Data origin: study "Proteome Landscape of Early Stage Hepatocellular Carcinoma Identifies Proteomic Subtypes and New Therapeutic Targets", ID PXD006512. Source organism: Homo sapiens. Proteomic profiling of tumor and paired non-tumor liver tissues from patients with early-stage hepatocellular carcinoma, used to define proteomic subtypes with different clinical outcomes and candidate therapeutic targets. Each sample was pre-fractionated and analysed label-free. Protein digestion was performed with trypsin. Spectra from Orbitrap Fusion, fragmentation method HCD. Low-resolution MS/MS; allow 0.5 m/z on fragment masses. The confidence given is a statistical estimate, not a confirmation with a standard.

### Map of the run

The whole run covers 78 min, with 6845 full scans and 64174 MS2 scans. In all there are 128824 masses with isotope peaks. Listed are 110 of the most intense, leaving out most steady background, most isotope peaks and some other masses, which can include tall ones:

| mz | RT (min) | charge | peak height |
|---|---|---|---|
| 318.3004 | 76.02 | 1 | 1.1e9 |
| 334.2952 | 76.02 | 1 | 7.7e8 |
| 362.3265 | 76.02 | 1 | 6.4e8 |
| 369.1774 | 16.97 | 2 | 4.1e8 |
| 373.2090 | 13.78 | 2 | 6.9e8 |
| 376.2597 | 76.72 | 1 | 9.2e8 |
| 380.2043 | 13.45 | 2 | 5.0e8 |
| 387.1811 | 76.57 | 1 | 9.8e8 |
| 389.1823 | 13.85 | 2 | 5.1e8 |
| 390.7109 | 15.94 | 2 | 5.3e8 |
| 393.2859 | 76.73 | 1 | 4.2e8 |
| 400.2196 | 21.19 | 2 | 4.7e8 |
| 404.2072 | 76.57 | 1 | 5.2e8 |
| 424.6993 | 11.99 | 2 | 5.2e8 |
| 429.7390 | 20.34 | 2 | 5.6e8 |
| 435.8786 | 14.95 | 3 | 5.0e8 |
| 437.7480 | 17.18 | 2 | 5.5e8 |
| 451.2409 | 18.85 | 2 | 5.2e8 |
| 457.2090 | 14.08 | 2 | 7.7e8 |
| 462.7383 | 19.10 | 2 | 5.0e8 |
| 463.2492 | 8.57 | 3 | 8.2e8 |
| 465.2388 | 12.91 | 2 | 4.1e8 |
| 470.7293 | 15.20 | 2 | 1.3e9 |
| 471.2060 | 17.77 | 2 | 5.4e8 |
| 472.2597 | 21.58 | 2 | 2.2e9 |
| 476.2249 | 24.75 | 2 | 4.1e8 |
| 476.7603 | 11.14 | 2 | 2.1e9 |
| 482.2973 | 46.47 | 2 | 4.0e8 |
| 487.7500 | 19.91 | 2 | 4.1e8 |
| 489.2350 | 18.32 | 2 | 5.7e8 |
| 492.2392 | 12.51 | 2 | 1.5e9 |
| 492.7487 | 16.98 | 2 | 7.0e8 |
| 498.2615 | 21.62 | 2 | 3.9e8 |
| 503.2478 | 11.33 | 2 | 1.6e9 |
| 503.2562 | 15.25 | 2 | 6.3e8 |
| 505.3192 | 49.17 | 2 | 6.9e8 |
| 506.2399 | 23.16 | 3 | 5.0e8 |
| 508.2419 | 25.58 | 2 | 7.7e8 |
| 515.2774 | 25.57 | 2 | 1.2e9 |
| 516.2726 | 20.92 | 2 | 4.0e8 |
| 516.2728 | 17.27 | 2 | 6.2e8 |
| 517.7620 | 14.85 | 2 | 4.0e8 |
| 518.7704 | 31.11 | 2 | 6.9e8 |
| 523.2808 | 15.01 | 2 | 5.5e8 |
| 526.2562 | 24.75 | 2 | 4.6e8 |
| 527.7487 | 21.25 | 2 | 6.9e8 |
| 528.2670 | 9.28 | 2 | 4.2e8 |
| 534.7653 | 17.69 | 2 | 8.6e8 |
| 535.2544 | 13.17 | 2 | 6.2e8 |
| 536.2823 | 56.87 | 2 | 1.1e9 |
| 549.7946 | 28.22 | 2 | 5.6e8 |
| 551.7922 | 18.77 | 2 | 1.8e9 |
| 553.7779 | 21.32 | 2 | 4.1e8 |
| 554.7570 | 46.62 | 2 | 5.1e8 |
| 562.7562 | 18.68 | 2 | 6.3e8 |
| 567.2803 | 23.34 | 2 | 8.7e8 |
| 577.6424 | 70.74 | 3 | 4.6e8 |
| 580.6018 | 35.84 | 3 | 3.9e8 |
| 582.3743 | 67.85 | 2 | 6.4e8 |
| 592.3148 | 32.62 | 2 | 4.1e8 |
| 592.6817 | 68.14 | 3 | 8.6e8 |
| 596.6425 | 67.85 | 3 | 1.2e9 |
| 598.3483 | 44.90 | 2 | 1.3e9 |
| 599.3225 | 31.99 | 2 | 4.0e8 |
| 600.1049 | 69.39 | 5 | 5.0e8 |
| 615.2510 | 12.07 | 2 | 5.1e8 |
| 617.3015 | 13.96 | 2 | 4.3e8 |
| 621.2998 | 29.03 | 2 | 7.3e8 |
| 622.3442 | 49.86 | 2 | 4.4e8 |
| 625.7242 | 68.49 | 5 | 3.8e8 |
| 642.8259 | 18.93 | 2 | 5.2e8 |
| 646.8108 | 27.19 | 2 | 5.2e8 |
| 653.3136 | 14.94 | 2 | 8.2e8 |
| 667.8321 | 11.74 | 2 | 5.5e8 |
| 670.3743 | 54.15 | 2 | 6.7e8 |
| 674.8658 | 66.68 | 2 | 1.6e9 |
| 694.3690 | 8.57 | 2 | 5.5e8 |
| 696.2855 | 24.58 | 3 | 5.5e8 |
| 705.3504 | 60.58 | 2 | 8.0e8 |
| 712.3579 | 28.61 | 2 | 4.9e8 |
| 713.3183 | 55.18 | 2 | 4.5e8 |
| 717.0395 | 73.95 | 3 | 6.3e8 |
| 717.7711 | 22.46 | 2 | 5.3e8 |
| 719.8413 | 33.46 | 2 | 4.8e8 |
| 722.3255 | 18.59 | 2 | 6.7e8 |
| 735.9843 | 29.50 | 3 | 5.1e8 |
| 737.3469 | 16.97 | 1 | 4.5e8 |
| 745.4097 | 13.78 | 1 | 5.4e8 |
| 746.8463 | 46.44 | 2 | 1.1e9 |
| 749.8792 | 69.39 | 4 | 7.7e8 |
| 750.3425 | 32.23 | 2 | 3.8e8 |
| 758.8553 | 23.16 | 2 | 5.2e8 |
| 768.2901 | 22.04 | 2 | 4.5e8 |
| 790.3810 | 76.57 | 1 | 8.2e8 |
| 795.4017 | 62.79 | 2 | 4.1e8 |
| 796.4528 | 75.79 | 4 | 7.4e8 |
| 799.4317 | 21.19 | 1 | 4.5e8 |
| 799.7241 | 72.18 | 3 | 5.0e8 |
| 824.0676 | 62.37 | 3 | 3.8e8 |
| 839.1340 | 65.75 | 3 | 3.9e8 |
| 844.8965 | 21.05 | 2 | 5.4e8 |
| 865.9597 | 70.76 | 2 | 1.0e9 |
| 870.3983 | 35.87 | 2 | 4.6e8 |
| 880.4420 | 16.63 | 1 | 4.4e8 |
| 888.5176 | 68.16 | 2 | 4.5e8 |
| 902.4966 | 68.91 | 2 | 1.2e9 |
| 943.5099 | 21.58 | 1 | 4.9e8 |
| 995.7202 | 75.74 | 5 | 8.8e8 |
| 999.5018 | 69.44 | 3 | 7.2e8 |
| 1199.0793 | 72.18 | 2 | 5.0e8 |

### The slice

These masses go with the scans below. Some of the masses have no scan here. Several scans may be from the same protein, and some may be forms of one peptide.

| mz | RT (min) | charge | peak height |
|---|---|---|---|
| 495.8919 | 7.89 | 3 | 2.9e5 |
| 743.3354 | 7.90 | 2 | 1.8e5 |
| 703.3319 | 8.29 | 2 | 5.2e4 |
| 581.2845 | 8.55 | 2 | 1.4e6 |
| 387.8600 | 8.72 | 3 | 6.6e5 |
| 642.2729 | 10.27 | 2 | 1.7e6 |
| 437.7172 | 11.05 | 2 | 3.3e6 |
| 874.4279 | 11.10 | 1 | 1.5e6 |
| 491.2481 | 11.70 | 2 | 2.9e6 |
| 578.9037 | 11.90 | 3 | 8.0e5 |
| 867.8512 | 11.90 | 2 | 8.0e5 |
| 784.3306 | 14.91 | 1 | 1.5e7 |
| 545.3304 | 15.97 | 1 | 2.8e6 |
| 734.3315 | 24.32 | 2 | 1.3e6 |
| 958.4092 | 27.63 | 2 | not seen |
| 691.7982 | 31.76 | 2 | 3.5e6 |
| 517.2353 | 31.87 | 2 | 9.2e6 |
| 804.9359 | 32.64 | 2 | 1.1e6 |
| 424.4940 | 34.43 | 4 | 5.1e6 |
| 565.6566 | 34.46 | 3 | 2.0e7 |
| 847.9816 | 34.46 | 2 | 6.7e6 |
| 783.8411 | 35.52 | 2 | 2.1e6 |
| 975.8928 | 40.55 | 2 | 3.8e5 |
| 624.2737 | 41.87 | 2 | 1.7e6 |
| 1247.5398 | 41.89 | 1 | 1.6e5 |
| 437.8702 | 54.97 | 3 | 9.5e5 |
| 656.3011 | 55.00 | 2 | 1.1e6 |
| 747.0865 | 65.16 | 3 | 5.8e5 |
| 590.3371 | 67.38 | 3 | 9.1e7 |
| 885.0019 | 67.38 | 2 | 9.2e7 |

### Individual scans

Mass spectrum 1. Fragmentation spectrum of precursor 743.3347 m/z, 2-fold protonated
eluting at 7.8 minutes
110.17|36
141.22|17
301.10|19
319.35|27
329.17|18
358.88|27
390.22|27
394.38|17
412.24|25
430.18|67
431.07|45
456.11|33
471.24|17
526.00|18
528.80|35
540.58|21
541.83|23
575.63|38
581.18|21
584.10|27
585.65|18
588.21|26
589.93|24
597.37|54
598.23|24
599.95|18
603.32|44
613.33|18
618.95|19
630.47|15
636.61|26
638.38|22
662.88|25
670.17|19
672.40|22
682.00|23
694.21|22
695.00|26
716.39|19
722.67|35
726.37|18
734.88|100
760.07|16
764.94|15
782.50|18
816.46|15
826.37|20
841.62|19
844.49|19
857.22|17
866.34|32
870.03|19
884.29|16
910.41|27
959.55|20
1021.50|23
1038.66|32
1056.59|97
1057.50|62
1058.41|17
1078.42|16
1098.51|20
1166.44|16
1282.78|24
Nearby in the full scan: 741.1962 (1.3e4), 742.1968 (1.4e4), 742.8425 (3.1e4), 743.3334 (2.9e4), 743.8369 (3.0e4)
Candidate: EYHPDKNPN(+0.98)AGDK
Confidence in the match: highly likely
Source protein: DnaJ homolog subfamily A member 2 (DNAJA2, O60884)
Peak identities: y_3 at 319.35, y_4 at 390.22, y_7 at 716.39, y_7^2 at 358.88, y_8 at 844.49, y_9 at 959.55, y_10 at 1056.59, y_10^2 at 528.80, y_11^2 at 597.37, b_3 at 430.18, b_7 at 884.29, y_3-H2O at 301.10, y_8-H2O at 826.37, b_3-H2O at 412.24, b_7-H2O at 866.34, b_9-H2O at 1078.42, imm H at 110.17, y_10 M+1 at 1057.50

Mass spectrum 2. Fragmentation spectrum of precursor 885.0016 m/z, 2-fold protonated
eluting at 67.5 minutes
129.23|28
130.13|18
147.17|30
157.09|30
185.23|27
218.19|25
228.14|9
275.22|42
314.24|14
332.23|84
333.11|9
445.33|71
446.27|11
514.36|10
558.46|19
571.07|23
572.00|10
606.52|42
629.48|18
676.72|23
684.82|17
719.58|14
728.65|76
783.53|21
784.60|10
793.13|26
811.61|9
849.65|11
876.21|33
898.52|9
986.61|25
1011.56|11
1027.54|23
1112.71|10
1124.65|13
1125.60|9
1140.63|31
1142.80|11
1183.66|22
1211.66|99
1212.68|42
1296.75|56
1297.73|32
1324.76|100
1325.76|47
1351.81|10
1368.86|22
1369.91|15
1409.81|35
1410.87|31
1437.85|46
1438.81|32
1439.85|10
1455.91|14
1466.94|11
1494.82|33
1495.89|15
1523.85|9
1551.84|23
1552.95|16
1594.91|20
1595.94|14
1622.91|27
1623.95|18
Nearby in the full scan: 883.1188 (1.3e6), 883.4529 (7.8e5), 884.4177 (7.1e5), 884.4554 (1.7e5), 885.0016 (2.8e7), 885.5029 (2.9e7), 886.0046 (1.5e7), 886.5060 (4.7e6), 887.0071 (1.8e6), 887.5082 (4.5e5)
Candidate: ALESPERPFLAILGGAK
Confidence in the match: almost certain
Source protein: Phosphoglycerate kinase 1 (PGK1, P00558)
Peak identities: y_1 at 147.17, y_2 at 218.19, y_3 at 275.22, y_4 at 332.23, y_5 at 445.33, y_6 at 558.46, y_7 at 629.48, y_10 at 986.61, y_11 at 1142.80, y_13 at 1368.86, y_14 at 1455.91, y_14^2 at 728.65, y_15^2 at 793.13, y_16^2 at 849.65, b_2 at 185.23, b_3 at 314.24, b_7 at 783.53, b_9 at 1027.54, b_9^2 at 514.36, b_10 at 1140.63, b_10^2 at 571.07, b_11 at 1211.66, b_11^2 at 606.52, b_12 at 1324.76, b_13 at 1437.85, b_14 at 1494.82, b_15 at 1551.84, b_16 at 1622.91, y_13-NH3 at 1351.81, a_2 at 157.09, a_11 at 1183.66, a_15 at 1523.85, a_16 at 1594.91, b_13^2 or y_14-H2O^2 at 719.58, precursor-H2O^2 at 876.21, y_5 M+1 at 446.27, b_7 M+1 at 784.60, b_11 M+1 at 1212.68, b_12 M+1 at 1325.76, y_13 M+1 at 1369.91, b_13 M+1 at 1438.81, b_14 M+1 at 1495.89, b_15 M+1 at 1552.95, b_16 M+1 at 1623.95

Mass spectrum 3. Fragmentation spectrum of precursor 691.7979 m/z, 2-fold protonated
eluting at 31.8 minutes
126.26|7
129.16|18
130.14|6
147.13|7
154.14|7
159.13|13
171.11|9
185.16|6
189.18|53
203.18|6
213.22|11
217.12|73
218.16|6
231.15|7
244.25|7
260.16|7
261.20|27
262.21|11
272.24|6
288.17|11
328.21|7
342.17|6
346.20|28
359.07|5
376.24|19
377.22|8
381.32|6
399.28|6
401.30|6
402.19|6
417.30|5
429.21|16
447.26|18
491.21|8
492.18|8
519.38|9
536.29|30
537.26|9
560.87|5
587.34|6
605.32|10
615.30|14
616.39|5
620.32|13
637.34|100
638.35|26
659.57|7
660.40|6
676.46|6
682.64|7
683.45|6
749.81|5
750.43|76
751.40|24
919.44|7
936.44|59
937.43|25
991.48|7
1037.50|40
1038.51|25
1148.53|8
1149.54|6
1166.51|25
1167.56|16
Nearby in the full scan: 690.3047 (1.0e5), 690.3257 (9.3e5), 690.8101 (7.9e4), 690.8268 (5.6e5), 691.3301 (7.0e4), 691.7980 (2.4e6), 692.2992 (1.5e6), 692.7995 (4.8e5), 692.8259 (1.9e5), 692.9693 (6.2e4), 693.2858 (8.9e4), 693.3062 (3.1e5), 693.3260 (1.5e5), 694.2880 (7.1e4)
Candidate: SEETWITC(+57.02)DNK
Confidence in the match: almost certain
Source protein: Scavenger receptor cysteine-rich type 1 protein M130 (CD163, Q86VB7)
Peak identities: y_1 at 147.13, y_2 at 261.20, y_3 at 376.24, y_4 at 536.29, y_5 at 637.34, y_6 at 750.43, y_7 at 936.44, y_8 at 1037.50, y_8^2 at 519.38, y_9 at 1166.51, b_2 at 217.12, b_3 at 346.20, b_4 at 447.26, y_1-H2O at 129.16, y_2-NH3 at 244.25, y_5-NH3 at 620.32, y_7-NH3 at 919.44, y_9-H2O at 1148.53, b_3-H2O at 328.21, b_4-H2O at 429.21, b_5-H2O at 615.30, a_2 at 189.18, a_5 at 605.32, imm W at 159.13, y_4 M+1 at 537.26, b_5-H2O M+1 at 616.39, y_5 M+1 at 638.35, y_6 M+1 at 751.40, y_7 M+1 at 937.43, y_8 M+1 at 1038.51, y_9 M+1 at 1167.56

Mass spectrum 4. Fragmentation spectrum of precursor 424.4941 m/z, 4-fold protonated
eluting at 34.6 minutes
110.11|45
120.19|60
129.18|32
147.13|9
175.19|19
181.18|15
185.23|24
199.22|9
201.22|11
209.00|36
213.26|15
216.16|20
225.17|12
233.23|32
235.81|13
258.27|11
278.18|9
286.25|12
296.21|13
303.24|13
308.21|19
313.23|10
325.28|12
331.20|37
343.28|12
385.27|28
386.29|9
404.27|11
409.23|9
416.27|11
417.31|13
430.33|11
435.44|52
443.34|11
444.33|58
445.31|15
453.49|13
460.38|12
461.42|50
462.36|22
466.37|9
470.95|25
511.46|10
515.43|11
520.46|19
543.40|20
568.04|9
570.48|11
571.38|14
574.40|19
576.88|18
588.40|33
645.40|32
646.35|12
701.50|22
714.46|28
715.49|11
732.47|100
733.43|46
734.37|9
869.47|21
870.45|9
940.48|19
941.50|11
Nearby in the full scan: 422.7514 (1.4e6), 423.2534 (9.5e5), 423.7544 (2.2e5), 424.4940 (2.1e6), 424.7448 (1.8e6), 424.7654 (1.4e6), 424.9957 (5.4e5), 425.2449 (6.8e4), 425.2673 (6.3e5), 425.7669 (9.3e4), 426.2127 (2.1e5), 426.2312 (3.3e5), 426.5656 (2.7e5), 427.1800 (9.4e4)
Candidate: SKDIVLVAHSALGTQR
Confidence in the match: almost certain
Source protein: Aldo-keto reductase family 1 member C4 (AKR1C4, P17516)
Peak identities: y_1 at 175.19, y_2 at 303.24, y_3 at 404.27, y_4 at 461.42, y_5 at 574.40, y_6 at 645.40, y_7 at 732.47, y_8 at 869.47, y_8^2 at 435.44, y_9 at 940.48, y_9^2 at 470.95, y_10^2 at 520.46, y_11^2 at 576.88, b_2 at 216.16, b_3 at 331.20, b_4 at 444.33, b_5 at 543.40, y_2-NH3 at 286.25, y_4-H2O at 443.34, y_7-H2O at 714.46, b_2-NH3 at 199.22, b_3-H2O at 313.23, a_4 at 416.27, a_5 at 515.43, imm H at 110.11, b_4 M+1 at 445.31, y_7-H2O M+1 at 715.49, y_7 M+1 at 733.43, y_8 M+1 at 870.45, y_9 M+1 at 941.50

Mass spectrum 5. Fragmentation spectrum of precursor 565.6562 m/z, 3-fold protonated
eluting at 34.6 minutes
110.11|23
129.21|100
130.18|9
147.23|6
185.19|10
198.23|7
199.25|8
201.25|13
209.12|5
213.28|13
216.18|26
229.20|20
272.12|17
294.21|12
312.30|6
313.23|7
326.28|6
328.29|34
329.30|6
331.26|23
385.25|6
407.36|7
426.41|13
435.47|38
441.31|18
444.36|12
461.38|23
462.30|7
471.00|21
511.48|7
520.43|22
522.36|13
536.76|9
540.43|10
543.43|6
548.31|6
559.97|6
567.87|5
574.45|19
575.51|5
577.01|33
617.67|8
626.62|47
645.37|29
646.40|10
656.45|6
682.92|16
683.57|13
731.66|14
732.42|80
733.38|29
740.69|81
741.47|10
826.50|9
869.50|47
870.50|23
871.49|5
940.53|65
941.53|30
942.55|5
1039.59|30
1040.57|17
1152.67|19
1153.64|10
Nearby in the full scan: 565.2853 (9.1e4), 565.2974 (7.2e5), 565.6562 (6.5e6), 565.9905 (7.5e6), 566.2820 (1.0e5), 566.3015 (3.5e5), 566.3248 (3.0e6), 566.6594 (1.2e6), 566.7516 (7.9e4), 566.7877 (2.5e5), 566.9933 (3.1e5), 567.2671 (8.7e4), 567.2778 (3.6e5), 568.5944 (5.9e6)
The same neutral mass as scan 4, in a different charge state and at about the same time. Recurring here: that scan's y_6, y_7, y_8, y_8^2, y_9, y_9^2, y_10^2 and y_11^2.
Candidate: SKDIVLVAHSALGTQR
Confidence in the match: almost certain
Source protein: Aldo-keto reductase family 1 member C4 (AKR1C4, P17516)
Peak identities: y_4 at 461.38, y_5 at 574.45, y_6 at 645.37, y_7 at 732.42, y_8 at 869.50, y_8^2 at 435.47, y_9 at 940.53, y_9^2 at 471.00, y_10 at 1039.59, y_10^2 at 520.43, y_11 at 1152.67, y_11^2 at 577.01, y_11^3 at 385.25, y_12^2 at 626.62, y_13^2 at 682.92, y_14^2 at 740.69, y_15^3 at 536.76, b_2 at 216.18, b_3 at 331.26, b_4 at 444.36, b_5 at 543.43, b_5^2 at 272.12, b_6 at 656.45, b_8 at 826.50, y_10-H2O^2 at 511.48, y_11-H2O^2 at 567.87, y_14-H2O^2 at 731.66, b_2-H2O at 198.23, b_2-NH3 at 199.25, b_3-H2O at 313.23, y_8-H2O^2 or b_4-H2O at 426.41, precursor-H2O^3 at 559.97, imm H at 110.11, y_4 M+1 at 462.30, y_5 M+1 at 575.51, y_7 M+1 at 733.38, y_8 M+1 at 870.50, y_9 M+1 at 941.53, y_10 M+1 at 1040.57, y_11 M+1 at 1153.64

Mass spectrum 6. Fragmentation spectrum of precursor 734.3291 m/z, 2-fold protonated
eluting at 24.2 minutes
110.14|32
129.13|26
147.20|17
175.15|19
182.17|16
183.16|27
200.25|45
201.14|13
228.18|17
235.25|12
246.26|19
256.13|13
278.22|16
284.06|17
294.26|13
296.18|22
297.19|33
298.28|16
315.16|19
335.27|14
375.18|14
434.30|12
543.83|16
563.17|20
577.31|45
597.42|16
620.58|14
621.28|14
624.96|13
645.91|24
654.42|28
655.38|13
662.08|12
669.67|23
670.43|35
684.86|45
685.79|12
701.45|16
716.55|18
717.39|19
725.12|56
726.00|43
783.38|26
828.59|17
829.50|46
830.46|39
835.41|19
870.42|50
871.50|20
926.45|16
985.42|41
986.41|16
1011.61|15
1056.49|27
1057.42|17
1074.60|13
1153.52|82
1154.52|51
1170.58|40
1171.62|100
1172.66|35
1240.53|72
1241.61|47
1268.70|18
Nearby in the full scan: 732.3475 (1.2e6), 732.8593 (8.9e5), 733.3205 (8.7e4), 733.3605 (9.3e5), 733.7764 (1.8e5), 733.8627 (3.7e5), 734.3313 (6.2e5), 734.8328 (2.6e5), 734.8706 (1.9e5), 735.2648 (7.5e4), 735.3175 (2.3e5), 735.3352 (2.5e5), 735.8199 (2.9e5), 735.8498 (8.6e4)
Candidate: QVSPADSGEYVC(+57.02)R
Confidence in the match: almost certain
Source protein: Basement membrane-specific heparan sulfate proteoglycan core protein (HSPG2, P98160)
Peak identities: y_1 at 175.15, y_2 at 335.27, y_3 at 434.30, y_4 at 597.42, y_6 at 783.38, y_7 at 870.42, y_8 at 985.42, y_9 at 1056.49, y_10 at 1153.52, y_10^2 at 577.31, y_11 at 1240.53, y_12^2 at 670.43, b_2 at 228.18, b_3 at 315.16, b_3-H2O at 297.19, a_2 at 200.25, precursor-H2O^2 at 725.12, y_7 M+1 at 871.50, y_8 M+1 at 986.41, y_9 M+1 at 1057.42, y_10 M+1 at 1154.52, y_11 M+1 at 1241.61

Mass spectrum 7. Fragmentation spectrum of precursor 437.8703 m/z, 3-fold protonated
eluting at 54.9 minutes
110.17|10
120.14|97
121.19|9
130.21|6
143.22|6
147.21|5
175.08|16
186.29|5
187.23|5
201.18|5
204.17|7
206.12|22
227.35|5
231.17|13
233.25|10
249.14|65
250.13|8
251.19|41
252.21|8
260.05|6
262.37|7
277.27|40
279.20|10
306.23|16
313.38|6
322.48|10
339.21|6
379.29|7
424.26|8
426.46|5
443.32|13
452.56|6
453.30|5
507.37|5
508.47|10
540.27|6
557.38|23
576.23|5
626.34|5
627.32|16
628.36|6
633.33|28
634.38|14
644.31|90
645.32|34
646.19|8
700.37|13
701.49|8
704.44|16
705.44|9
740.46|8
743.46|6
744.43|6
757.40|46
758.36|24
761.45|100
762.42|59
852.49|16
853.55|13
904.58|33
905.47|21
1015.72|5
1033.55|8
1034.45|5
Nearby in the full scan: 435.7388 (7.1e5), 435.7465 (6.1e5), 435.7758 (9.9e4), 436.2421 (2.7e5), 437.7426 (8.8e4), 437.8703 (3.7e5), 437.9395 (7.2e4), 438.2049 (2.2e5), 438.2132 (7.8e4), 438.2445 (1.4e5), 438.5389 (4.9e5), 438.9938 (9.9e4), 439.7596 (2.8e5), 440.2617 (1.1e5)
Candidate: MFEFLSNHMR
Confidence in the match: almost certain
Source protein: Tricarboxylate transport protein, mitochondrial (SLC25A1, P53007)
Peak identities: y_1 at 175.08, y_2 at 306.23, y_3 at 443.32, y_4 at 557.38, y_5 at 644.31, y_6 at 757.40, y_6^2 at 379.29, y_7 at 904.58, y_8 at 1033.55, b_2 at 279.20, y_4-NH3 at 540.27, y_5-H2O at 626.34, y_5-NH3 at 627.32, y_6-NH3 at 740.46, y_8-H2O^2 at 508.47, a_2 at 251.19, imm H at 110.17, imm F at 120.14, y_5-NH3 M+1 at 628.36, y_5 M+1 at 645.32, y_6 M+1 at 758.36, y_7 M+1 at 905.47, y_8 M+1 at 1034.45

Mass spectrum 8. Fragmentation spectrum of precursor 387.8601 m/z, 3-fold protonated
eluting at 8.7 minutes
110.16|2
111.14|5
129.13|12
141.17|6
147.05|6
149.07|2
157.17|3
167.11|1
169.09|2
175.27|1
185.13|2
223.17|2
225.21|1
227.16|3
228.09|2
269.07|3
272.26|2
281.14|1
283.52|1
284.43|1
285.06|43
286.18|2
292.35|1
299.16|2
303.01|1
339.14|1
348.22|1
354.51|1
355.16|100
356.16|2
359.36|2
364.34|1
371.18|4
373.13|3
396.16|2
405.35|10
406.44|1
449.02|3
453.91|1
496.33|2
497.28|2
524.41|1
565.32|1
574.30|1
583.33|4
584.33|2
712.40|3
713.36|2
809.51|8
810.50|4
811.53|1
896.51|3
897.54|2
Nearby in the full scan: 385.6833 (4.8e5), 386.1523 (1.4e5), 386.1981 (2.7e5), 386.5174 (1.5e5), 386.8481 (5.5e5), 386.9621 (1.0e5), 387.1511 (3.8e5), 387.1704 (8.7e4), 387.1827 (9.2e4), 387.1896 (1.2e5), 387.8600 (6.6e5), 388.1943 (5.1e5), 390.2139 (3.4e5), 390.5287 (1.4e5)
Candidate: APPSPESHSPR
Confidence in the match: almost certain
Source protein: Acyl-CoA-binding domain-containing protein 4 (ACBD4, Q8NC06)
Peak identities: y_3 at 359.36, y_5 at 583.33, y_6 at 712.40, y_7 at 809.51, y_7^2 at 405.35, y_8 at 896.51, y_8^2 at 449.02, b_2 at 169.09, y_1-H2O at 157.17, a_2 at 141.17, imm H at 110.16, y_5 M+1 at 584.33, y_6 M+1 at 713.36, y_7 M+1 at 810.50, y_8 M+1 at 897.54

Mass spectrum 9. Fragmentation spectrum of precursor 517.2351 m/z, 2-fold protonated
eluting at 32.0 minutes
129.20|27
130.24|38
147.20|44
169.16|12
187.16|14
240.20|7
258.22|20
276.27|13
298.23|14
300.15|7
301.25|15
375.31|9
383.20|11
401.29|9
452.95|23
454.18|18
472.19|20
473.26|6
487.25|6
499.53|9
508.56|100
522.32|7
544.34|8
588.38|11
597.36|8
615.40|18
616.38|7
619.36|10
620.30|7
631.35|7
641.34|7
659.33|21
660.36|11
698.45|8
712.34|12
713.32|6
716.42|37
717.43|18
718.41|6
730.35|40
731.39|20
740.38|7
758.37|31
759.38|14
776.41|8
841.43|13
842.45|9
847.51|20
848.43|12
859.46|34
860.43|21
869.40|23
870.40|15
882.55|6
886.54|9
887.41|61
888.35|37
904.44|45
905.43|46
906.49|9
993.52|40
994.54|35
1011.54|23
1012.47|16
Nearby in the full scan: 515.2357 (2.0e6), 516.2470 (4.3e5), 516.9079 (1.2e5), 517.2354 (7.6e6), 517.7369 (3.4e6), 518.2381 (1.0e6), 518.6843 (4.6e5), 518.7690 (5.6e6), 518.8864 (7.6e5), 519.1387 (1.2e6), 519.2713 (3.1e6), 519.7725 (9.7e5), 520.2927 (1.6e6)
Candidate: no confident match

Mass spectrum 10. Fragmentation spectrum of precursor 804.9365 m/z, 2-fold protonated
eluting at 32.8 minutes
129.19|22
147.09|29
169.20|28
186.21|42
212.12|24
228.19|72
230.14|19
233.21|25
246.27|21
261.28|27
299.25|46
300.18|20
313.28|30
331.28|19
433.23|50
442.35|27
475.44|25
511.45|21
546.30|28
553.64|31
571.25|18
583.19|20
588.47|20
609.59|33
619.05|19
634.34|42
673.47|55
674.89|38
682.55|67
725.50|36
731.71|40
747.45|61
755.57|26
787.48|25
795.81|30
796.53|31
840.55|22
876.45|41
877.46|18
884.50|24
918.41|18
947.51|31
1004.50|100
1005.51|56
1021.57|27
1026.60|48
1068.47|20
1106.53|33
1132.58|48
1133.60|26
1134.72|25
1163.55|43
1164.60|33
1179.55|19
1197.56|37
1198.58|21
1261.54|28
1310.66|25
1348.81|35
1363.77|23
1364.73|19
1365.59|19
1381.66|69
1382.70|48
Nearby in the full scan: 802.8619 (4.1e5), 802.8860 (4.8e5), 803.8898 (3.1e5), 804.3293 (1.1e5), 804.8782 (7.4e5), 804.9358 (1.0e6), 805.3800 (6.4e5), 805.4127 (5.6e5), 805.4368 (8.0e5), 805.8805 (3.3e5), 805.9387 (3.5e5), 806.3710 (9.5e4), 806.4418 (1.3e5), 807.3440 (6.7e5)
Candidate: FLK(+57.02)HWDHLTQVK
Confidence in the match: more likely than not
Source protein: Enoyl-CoA hydratase, mitochondrial (ECHS1, P30084), if the peptide is right
Peak identities: y_1 at 147.09, y_2 at 246.27, y_4 at 475.44, y_5 at 588.47, y_6 at 725.50, y_7 at 840.55, y_8 at 1026.60, y_9 at 1163.55, y_10 at 1348.81, y_10^2 at 674.89, y_11^2 at 731.71, b_2 at 261.28, b_4 at 583.19, b_6 at 884.50, b_7 at 1021.57, b_7^2 at 511.45, b_10 at 1363.77, b_10^2 at 682.55, y_1-H2O at 129.19, y_2-H2O at 228.19, y_5-NH3 at 571.25, a_2 at 233.21, precursor-H2O^2 at 795.81, y_9 M+1 at 1164.60, b_10 M+1 at 1364.73

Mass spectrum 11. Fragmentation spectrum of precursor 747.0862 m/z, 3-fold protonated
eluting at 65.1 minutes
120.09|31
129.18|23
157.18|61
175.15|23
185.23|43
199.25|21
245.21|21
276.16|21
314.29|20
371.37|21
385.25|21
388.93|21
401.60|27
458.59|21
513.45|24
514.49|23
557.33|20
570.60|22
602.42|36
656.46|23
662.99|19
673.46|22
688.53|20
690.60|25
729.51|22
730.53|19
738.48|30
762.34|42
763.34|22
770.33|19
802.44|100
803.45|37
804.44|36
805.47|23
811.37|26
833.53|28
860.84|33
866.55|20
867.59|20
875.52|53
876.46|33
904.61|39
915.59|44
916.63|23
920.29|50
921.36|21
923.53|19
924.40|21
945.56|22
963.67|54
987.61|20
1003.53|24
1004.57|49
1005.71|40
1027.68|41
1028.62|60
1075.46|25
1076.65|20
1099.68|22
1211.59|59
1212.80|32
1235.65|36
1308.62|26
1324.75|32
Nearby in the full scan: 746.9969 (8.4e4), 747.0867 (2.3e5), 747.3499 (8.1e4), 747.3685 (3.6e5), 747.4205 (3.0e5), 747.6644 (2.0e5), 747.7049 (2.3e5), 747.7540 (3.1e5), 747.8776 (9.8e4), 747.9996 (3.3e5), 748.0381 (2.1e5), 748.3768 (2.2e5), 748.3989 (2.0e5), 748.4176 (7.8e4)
Compared with scan 2, the neutral mass is about 470.25 Da heavier. The peaks in common include scan 2's b_2, b_3, b_9, b_11 and b_12. Shifted by that mass: that scan's y_2 to 688.53 (y_6 here), y_4 to 802.44 (y_8 here), y_5 to 915.59 (y_9 here), y_6 to 1028.62 (y_10 here), y_7 to 1099.68 (y_11 here).
Candidate: ALESPERPFLAILGGAK(+57.02)VADK
Confidence in the match: more likely than not
Source protein: Phosphoglycerate kinase 1 (PGK1, P00558), if the peptide is right
Peak identities: y_6 at 688.53, y_8 at 802.44, y_9 at 915.59, y_9^2 at 458.59, y_10 at 1028.62, y_11 at 1099.68, y_17^2 at 920.29, y_18^2 at 963.67, b_2 at 185.23, b_3 at 314.29, b_9 at 1027.68, b_11 at 1211.59, b_12 at 1324.75, b_12^2 at 662.99, b_17^2 at 904.61, y_1-H2O at 129.18, y_2-NH3 at 245.21, a_2 at 157.18, imm F at 120.09, y_8 M+1 at 803.45, y_9 M+1 at 916.63

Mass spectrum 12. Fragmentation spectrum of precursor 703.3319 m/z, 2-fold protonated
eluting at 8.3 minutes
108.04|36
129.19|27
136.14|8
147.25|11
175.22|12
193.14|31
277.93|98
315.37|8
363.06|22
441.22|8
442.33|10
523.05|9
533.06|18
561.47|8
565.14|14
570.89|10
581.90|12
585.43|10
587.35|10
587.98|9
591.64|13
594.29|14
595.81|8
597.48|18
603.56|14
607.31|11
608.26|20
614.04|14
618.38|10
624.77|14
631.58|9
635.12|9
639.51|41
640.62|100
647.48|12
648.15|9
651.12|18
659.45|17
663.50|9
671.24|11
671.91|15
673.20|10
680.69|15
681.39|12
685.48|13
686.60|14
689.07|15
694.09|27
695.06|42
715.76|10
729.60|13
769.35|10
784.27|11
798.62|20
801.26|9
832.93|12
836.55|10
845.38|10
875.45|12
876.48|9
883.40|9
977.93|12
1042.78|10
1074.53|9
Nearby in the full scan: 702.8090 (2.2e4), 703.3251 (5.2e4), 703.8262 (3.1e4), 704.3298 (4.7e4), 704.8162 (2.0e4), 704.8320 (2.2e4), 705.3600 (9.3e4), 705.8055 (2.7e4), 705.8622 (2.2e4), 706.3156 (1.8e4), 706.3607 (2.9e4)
Candidate: none found

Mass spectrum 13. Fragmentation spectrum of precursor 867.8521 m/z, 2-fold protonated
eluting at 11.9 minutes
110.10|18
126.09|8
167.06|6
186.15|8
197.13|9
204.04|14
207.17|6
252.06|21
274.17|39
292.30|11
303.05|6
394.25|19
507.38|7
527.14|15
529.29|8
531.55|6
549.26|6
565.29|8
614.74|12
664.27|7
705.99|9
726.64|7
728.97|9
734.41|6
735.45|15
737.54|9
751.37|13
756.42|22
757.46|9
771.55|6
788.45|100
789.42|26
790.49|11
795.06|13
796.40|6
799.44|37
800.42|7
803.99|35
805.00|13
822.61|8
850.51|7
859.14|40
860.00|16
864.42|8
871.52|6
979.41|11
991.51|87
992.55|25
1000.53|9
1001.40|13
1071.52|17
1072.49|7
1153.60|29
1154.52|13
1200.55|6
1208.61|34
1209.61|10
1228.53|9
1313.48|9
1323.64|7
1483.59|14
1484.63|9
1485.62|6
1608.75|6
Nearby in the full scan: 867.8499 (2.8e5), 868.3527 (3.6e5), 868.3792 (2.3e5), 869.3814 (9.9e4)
Candidate: HNC(+57.02)DHAEDAGVIC(+57.02)SK, carrying a sodium ion in place of a proton (+21.982 Da) at an undetermined site
Confidence in the match: highly likely
Source protein: Scavenger receptor cysteine-rich type 1 protein M130 (CD163, Q86VB7)
Peak identities: y_3 at 394.25, y_4 at 507.38, y_7 at 734.41, y_8 at 871.52, y_9 at 1000.53, y_10 at 1071.52, y_11 at 1208.61, y_14^2 at 799.44, b_2 at 252.06, b_4 at 527.14, b_5 at 664.27, b_6 at 735.45, b_7 at 864.42, b_8 at 1001.40, b_10^2 at 565.29, b_11 at 1228.53, b_11^2 at 614.74, b_13^2 at 751.37, b_14^2 at 795.06, a_11 at 1200.55, y_13 or b_13-H2O at 1483.59, precursor-H2O^2 at 859.14, y_11 M+1 at 1209.61

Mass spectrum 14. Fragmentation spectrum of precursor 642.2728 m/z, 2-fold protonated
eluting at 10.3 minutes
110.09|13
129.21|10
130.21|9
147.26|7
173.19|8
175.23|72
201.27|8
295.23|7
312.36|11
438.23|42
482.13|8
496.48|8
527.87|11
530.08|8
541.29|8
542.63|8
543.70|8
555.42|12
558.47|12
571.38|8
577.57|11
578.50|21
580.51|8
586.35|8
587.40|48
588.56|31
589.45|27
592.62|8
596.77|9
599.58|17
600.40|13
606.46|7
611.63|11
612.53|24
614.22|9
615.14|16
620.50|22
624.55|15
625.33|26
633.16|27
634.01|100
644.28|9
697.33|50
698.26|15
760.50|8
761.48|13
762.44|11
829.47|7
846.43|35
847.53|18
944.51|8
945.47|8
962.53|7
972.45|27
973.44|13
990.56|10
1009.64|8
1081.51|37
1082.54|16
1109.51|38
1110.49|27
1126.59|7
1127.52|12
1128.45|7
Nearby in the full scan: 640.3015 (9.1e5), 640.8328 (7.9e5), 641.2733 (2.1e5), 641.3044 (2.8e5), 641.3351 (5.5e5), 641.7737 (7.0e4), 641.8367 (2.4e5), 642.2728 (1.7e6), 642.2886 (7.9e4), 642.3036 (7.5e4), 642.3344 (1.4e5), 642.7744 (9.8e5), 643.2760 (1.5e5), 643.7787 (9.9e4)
Candidate: AAGTDGSDFQHR + a sodium ion in place of a proton (+21.982 Da) (site open)
Confidence in the match: highly likely
Source protein: Protein jagunal homolog 1 (JAGN1, Q8N5M9)
Peak identities: y_1 at 175.23, y_2 at 312.36, y_4 at 587.40, y_7 at 846.43, y_10^2 at 571.38, b_5 at 438.23, b_8 at 697.33, b_10 at 972.45, b_11 at 1109.51, b_11^2 at 555.42, y_2-NH3 at 295.23, y_7-NH3 at 829.47, a_10 at 944.51, precursor-H2O^2 at 633.16, imm H at 110.09, b_8 M+1 at 698.26, y_7 M+1 at 847.53, b_10 M+1 at 973.44, b_11 M+1 at 1110.49

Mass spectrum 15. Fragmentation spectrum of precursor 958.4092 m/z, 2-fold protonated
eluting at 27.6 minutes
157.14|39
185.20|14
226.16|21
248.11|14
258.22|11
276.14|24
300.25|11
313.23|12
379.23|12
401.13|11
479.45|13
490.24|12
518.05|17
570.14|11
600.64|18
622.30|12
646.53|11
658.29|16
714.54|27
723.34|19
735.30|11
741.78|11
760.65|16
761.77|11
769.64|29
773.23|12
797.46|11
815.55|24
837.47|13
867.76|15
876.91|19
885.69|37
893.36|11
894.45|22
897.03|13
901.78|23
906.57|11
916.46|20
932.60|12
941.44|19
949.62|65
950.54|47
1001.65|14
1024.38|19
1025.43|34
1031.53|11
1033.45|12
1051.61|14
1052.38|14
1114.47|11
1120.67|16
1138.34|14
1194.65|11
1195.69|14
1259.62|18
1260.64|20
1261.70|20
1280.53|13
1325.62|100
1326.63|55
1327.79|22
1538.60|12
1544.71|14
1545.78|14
Candidate: not identified

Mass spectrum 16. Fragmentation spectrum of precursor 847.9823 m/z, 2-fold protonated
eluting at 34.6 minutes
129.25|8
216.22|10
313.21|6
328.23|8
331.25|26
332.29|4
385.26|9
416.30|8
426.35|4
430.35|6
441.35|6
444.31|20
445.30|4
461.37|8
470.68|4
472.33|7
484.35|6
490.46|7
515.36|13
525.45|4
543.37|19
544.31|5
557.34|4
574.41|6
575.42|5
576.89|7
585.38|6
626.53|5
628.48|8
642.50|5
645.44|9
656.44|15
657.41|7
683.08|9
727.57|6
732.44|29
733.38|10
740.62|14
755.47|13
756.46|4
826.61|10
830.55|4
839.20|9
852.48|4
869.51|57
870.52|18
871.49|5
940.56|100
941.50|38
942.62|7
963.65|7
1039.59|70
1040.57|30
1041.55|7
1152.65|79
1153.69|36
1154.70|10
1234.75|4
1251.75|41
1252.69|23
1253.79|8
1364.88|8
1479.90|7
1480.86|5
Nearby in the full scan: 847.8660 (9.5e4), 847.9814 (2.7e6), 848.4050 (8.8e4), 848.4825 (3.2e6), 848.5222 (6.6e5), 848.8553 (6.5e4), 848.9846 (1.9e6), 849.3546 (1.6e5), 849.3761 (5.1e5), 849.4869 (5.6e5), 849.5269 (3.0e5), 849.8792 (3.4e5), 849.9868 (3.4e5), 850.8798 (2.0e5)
Same neutral mass as scan 4, at another charge and at about the same time. The peaks in common include that scan's b_5, y_4, y_5, y_6, y_7, y_8, y_9 and y_11^2.
Candidate: SKDIVLVAHSALGTQR
Confidence in the match: almost certain
Source protein: Aldo-keto reductase family 1 member C4 (AKR1C4, P17516)
Peak identities: y_4 at 461.37, y_5 at 574.41, y_6 at 645.44, y_7 at 732.44, y_8 at 869.51, y_9 at 940.56, y_10 at 1039.59, y_11 at 1152.65, y_11^2 at 576.89, y_12 at 1251.75, y_12^2 at 626.53, y_13^2 at 683.08, y_14 at 1479.90, y_14^2 at 740.62, b_2 at 216.22, b_3 at 331.25, b_4 at 444.31, b_5 at 543.37, b_6 at 656.44, b_7 at 755.47, b_8 at 826.61, b_9 at 963.65, y_5-NH3 at 557.34, y_8-NH3 at 852.48, b_3-H2O at 313.21, b_5-H2O at 525.45, a_4 at 416.30, a_5 at 515.36, a_7 at 727.57, precursor-H2O^2 at 839.20, b_4 M+1 at 445.30, b_5 M+1 at 544.31, b_6 M+1 at 657.41, y_7 M+1 at 733.38, b_7 M+1 at 756.46, y_8 M+1 at 870.52, y_9 M+1 at 941.50, y_10 M+1 at 1040.57, y_11 M+1 at 1153.69, y_12 M+1 at 1252.69, y_14 M+1 at 1480.86

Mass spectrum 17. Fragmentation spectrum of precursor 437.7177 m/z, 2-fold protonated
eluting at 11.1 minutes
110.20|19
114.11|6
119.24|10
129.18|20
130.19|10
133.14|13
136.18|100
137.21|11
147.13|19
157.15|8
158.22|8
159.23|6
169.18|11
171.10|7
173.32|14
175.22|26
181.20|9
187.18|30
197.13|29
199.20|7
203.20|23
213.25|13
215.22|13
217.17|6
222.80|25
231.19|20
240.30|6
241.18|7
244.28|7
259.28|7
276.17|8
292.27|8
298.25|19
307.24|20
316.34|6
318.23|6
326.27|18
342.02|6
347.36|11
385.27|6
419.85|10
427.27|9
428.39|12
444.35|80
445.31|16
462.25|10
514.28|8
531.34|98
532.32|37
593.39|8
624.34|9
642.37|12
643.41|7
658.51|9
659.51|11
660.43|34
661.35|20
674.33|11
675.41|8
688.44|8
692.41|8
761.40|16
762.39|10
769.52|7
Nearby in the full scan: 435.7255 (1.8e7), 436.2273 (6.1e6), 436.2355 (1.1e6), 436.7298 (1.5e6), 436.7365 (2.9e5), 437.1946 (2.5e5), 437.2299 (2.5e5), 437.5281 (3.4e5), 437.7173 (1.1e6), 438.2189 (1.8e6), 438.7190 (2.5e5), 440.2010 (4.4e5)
Candidate: (+42.01)-ATESPATR
Confidence in the match: almost certain
Source protein: N-acetylgalactosamine kinase (GALK2, Q01415)
Peak identities: y_1 at 175.22, y_2 at 276.17, y_3 at 347.36, y_4 at 444.35, y_4^2 at 222.80, y_5 at 531.34, y_6 at 660.43, y_7 at 761.40, b_1 at 114.11, b_2 at 215.22, y_1-H2O at 157.15, y_2-NH3 at 259.28, y_4-NH3 at 427.27, y_5-NH3 at 514.28, y_6-H2O at 642.37, b_2-H2O at 197.13, b_3-H2O at 326.27, a_2 at 187.18, a_3 at 316.34, y_4 M+1 at 445.31, y_5 M+1 at 532.32, y_7 M+1 at 762.39

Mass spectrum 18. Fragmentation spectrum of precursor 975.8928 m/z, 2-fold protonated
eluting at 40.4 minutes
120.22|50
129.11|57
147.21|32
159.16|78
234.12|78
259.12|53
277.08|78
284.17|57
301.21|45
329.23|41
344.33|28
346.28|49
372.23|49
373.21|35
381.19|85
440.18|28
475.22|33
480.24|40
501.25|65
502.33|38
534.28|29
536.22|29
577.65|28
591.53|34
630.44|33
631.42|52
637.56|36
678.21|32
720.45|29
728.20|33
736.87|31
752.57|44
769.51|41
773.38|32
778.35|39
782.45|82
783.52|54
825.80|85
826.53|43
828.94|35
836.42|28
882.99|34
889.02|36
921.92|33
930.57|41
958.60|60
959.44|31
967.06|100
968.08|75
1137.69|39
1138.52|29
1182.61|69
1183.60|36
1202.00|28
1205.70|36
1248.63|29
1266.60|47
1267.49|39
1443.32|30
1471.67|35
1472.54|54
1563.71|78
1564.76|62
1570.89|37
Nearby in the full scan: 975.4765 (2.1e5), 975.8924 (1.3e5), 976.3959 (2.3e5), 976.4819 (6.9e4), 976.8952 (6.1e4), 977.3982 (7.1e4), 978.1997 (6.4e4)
Candidate: WNSPAEEGSSDC(+57.02)EVFSK + a sodium ion in place of a proton (+21.982 Da) (site open)
Confidence in the match: highly likely
Source protein: Heat shock 70 kDa protein 4 (HSPA4, P34932)
Peak identities: y_1 at 147.21, y_2 at 234.12, y_3 at 381.19, y_4 at 480.24, y_6 at 769.51, y_11 at 1266.60, y_14 at 1563.71, y_14^2 at 782.45, y_16^2 at 882.99, b_2 at 301.21, b_7 at 836.42, b_11 at 1182.61, b_13 at 1471.67, y_1-H2O at 129.11, y_11-H2O at 1248.63, b_2-NH3 at 284.17, precursor-H2O^2 at 967.06, imm F at 120.22, b_11 M+1 at 1183.60, y_11 M+1 at 1267.49, y_14 M+1 at 1564.76

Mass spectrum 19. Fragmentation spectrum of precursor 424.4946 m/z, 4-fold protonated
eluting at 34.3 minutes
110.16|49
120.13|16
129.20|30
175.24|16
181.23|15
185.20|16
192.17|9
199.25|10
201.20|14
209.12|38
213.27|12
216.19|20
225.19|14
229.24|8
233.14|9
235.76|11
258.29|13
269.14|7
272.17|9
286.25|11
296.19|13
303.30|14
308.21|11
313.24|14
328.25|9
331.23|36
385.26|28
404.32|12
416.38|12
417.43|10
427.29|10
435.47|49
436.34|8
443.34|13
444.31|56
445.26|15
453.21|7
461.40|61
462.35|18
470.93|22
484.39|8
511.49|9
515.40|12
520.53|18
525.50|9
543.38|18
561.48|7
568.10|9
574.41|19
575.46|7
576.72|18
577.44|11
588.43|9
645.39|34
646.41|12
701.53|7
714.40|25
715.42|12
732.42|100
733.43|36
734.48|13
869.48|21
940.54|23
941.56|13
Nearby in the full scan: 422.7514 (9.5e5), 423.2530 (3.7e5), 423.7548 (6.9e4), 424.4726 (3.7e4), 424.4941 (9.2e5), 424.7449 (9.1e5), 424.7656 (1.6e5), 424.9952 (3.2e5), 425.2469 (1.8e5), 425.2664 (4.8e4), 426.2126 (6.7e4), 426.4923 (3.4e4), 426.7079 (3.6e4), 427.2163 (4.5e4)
The same neutral mass as scan 16, in a different charge state and at about the same time. Recurring here: that scan's b_4, b_5, y_4, y_5, y_6, y_7, y_8 and y_9.
Candidate: SKDIVLVAHSALGTQR
Confidence in the match: almost certain
Source protein: Aldo-keto reductase family 1 member C4 (AKR1C4, P17516)
Peak identities: y_1 at 175.24, y_2 at 303.30, y_3 at 404.32, y_4 at 461.40, y_5 at 574.41, y_6 at 645.39, y_7 at 732.42, y_8 at 869.48, y_8^2 at 435.47, y_9 at 940.54, y_9^2 at 470.93, y_10^2 at 520.53, y_11^3 at 385.26, b_2 at 216.19, b_3 at 331.23, b_4 at 444.31, b_5 at 543.38, b_5^2 at 272.17, b_11^2 at 561.48, y_2-NH3 at 286.25, y_4-H2O at 443.34, y_7-H2O at 714.40, b_3-H2O at 313.24, b_4-NH3 at 427.29, a_5 at 515.40, imm H at 110.16, b_4 M+1 at 445.26, y_4 M+1 at 462.35, y_5 M+1 at 575.46, y_7 M+1 at 733.43, y_9 M+1 at 941.56

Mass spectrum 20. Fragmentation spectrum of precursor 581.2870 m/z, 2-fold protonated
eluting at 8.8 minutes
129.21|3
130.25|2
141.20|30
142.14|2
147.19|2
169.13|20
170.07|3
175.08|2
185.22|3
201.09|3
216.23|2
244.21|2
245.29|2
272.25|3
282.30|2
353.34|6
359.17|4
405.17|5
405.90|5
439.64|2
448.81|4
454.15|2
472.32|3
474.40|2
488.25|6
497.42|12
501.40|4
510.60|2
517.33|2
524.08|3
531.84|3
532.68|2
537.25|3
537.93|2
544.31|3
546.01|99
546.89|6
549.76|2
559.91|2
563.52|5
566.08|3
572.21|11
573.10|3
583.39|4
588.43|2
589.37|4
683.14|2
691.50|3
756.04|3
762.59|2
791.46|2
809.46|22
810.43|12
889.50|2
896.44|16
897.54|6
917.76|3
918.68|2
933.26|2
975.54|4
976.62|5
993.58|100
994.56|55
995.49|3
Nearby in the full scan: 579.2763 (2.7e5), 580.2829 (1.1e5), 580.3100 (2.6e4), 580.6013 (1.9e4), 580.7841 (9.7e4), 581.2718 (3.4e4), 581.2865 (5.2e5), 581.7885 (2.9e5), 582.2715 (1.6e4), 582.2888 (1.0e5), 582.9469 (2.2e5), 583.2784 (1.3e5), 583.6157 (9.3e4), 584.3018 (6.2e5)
The same neutral mass as scan 8, at another charge and at about the same time. Shared peaks include that scan's b_2, y_3, y_5, y_7, y_8 and y_8^2.
Candidate: APPSPESHSPR
Confidence in the match: almost certain
Source protein: Acyl-CoA-binding domain-containing protein 4 (ACBD4, Q8NC06)
Peak identities: y_1 at 175.08, y_2 at 272.25, y_3 at 359.17, y_5 at 583.39, y_7 at 809.46, y_8 at 896.44, y_8^2 at 448.81, y_9 at 993.58, y_9^2 at 497.42, y_10^2 at 546.01, b_2 at 169.13, b_4 at 353.34, y_7-H2O at 791.46, y_9-H2O at 975.54, a_2 at 141.20, precursor-H2O^2 at 572.21, y_7 M+1 at 810.43, y_8 M+1 at 897.54, y_9 M+1 at 994.56

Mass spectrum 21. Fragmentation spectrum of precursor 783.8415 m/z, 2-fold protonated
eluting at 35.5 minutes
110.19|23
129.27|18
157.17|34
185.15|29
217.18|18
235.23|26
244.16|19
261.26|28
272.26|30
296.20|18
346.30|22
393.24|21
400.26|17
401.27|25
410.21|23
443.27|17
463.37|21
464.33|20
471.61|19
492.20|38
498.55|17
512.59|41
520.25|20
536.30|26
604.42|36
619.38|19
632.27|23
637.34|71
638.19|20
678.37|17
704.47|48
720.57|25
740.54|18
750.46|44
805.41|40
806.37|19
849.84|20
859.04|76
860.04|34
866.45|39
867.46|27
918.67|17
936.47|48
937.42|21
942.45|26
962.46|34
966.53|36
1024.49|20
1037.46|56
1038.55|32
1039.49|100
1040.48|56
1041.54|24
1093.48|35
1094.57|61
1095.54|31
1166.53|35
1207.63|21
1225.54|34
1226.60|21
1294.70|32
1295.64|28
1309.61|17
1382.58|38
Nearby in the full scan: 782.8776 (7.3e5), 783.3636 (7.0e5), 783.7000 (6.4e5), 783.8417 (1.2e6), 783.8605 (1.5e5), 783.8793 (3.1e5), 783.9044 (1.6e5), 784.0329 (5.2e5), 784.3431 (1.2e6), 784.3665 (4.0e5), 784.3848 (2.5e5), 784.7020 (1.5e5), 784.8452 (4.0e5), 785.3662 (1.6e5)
Compared with scan 3, the neutral mass is about 184.09 Da heavier. The peaks in common include scan 3's y_2, y_4, y_5, y_6, y_7, y_8 and y_9. Shifted by that mass: scan 3's b_2 to 401.27 (b_4 here).
Candidate: SPSEETWITC(+57.02)DNK
Confidence in the match: almost certain
Source protein: Scavenger receptor cysteine-rich type 1 protein M130 (CD163, Q86VB7)
Peak identities: y_2 at 261.26, y_4 at 536.30, y_5 at 637.34, y_6 at 750.46, y_7 at 936.47, y_8 at 1037.46, y_9 at 1166.53, y_11 at 1382.58, y_12^2 at 740.54, b_2 at 185.15, b_3 at 272.26, b_4 at 401.27, a_2 at 157.17, a_3 or y_2-NH3 at 244.16, y_5 M+1 at 638.19, y_7 M+1 at 937.42, y_8 M+1 at 1038.55

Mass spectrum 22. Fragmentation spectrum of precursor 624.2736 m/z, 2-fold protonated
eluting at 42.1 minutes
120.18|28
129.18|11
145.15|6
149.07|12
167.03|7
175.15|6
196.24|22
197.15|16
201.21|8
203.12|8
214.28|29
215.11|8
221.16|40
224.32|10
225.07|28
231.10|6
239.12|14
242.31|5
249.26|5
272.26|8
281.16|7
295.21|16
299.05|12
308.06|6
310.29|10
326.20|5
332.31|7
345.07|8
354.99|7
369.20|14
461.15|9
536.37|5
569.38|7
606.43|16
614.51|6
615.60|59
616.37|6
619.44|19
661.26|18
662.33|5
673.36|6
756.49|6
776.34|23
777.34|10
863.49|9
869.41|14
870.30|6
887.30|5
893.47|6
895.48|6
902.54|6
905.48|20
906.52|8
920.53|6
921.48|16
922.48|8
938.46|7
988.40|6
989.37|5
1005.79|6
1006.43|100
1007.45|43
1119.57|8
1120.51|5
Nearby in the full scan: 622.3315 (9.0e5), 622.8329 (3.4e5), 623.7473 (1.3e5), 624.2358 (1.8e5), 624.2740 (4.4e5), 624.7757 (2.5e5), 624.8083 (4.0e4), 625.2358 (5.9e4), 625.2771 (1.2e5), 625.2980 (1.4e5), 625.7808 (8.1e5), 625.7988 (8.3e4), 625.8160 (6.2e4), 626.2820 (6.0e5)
Candidate: QITEDTVEFGS with a sodium ion in place of a proton (+21.982 Da); the site is not settled
Confidence in the match: highly likely
Source protein: ATP-binding cassette sub-family D member 3 (ABCD3, P28288)
Peak identities: y_3 at 310.29, y_4 at 461.15, y_6 at 661.26, y_7 at 776.34, y_8 at 905.48, y_9 at 1006.43, y_10 at 1119.57, b_2 at 242.31, b_8 at 938.46, y_2-H2O at 145.15, y_8-H2O at 887.30, y_9-H2O at 988.40, b_2-H2O at 224.32, b_2-NH3 at 225.07, b_3-NH3 at 326.20, b_5-H2O at 569.38, b_8-H2O at 920.53, b_8-NH3 at 921.48, a_2 at 214.28, precursor-H2O^2 at 615.60, imm F at 120.18, y_6 M+1 at 662.33, y_7 M+1 at 777.34, y_8 M+1 at 906.52, b_8-NH3 M+1 at 922.48, y_9 M+1 at 1007.45, y_10 M+1 at 1120.51

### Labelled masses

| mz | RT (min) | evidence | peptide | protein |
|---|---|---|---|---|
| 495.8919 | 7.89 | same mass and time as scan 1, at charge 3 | EYHPDKNPN(+0.98)AGDK | DNAJA2 |
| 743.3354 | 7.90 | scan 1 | EYHPDKNPN(+0.98)AGDK | DNAJA2 |
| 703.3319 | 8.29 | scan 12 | not assigned | - |
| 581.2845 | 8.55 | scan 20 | APPSPESHSPR | ACBD4 |
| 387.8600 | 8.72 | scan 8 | APPSPESHSPR | ACBD4 |
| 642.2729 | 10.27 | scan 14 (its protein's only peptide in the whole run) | AAGTDGSDFQHR with a sodium ion in place of a proton (+21.982 Da); the site is not settled | JAGN1 (rests on one peptide) |
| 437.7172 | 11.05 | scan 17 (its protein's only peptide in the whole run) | (+42.01)-ATESPATR | GALK2 (rests on one peptide) |
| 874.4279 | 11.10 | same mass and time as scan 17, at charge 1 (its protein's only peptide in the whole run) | (+42.01)-ATESPATR | GALK2 (rests on one peptide) |
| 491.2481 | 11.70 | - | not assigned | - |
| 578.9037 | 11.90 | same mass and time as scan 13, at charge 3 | HNC(+57.02)DHAEDAGVIC(+57.02)SK with a sodium ion in place of a proton (+21.982 Da) (unlocalised) | CD163 |
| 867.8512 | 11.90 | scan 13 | HNC(+57.02)DHAEDAGVIC(+57.02)SK with a sodium ion in place of a proton (+21.982 Da); the site is not settled | CD163 |
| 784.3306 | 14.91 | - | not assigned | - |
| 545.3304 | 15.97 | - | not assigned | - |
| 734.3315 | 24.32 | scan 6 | QVSPADSGEYVC(+57.02)R | HSPG2 |
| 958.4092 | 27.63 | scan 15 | not assigned | - |
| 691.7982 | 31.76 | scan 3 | SEETWITC(+57.02)DNK | CD163 |
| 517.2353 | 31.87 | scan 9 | not assigned | - |
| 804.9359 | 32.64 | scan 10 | FLK(+57.02)HWDHLTQVK (uncertain) | ECHS1, if the peptide is right |
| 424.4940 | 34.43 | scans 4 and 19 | SKDIVLVAHSALGTQR | AKR1C4 |
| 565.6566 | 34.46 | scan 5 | SKDIVLVAHSALGTQR | AKR1C4 |
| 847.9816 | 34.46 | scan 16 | SKDIVLVAHSALGTQR | AKR1C4 |
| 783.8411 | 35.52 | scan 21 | SPSEETWITC(+57.02)DNK | CD163 |
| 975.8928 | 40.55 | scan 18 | WNSPAEEGSSDC(+57.02)EVFSK plus a sodium ion in place of a proton (+21.982 Da), site not determined | HSPA4 |
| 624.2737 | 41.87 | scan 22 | QITEDTVEFGS, carrying a sodium ion in place of a proton (+21.982 Da) at an undetermined site | ABCD3 |
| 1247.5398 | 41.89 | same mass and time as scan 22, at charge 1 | QITEDTVEFGS with a sodium ion in place of a proton (+21.982 Da) (unlocalised) | ABCD3 |
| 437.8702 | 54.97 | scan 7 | MFEFLSNHMR | SLC25A1 |
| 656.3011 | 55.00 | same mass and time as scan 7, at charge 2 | MFEFLSNHMR | SLC25A1 |
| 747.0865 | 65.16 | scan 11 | ALESPERPFLAILGGAK(+57.02)VADK (uncertain) | PGK1, if the peptide is right |
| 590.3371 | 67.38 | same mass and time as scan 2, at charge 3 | ALESPERPFLAILGGAK | PGK1 |
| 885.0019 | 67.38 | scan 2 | ALESPERPFLAILGGAK | PGK1 |

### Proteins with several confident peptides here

- Scans 3, 13 and 21: 3 peptides of Scavenger receptor cysteine-rich type 1 protein M130 (CD163, Q86VB7). These scans cover residues 246-260 and 916-928 of its 1156 residues.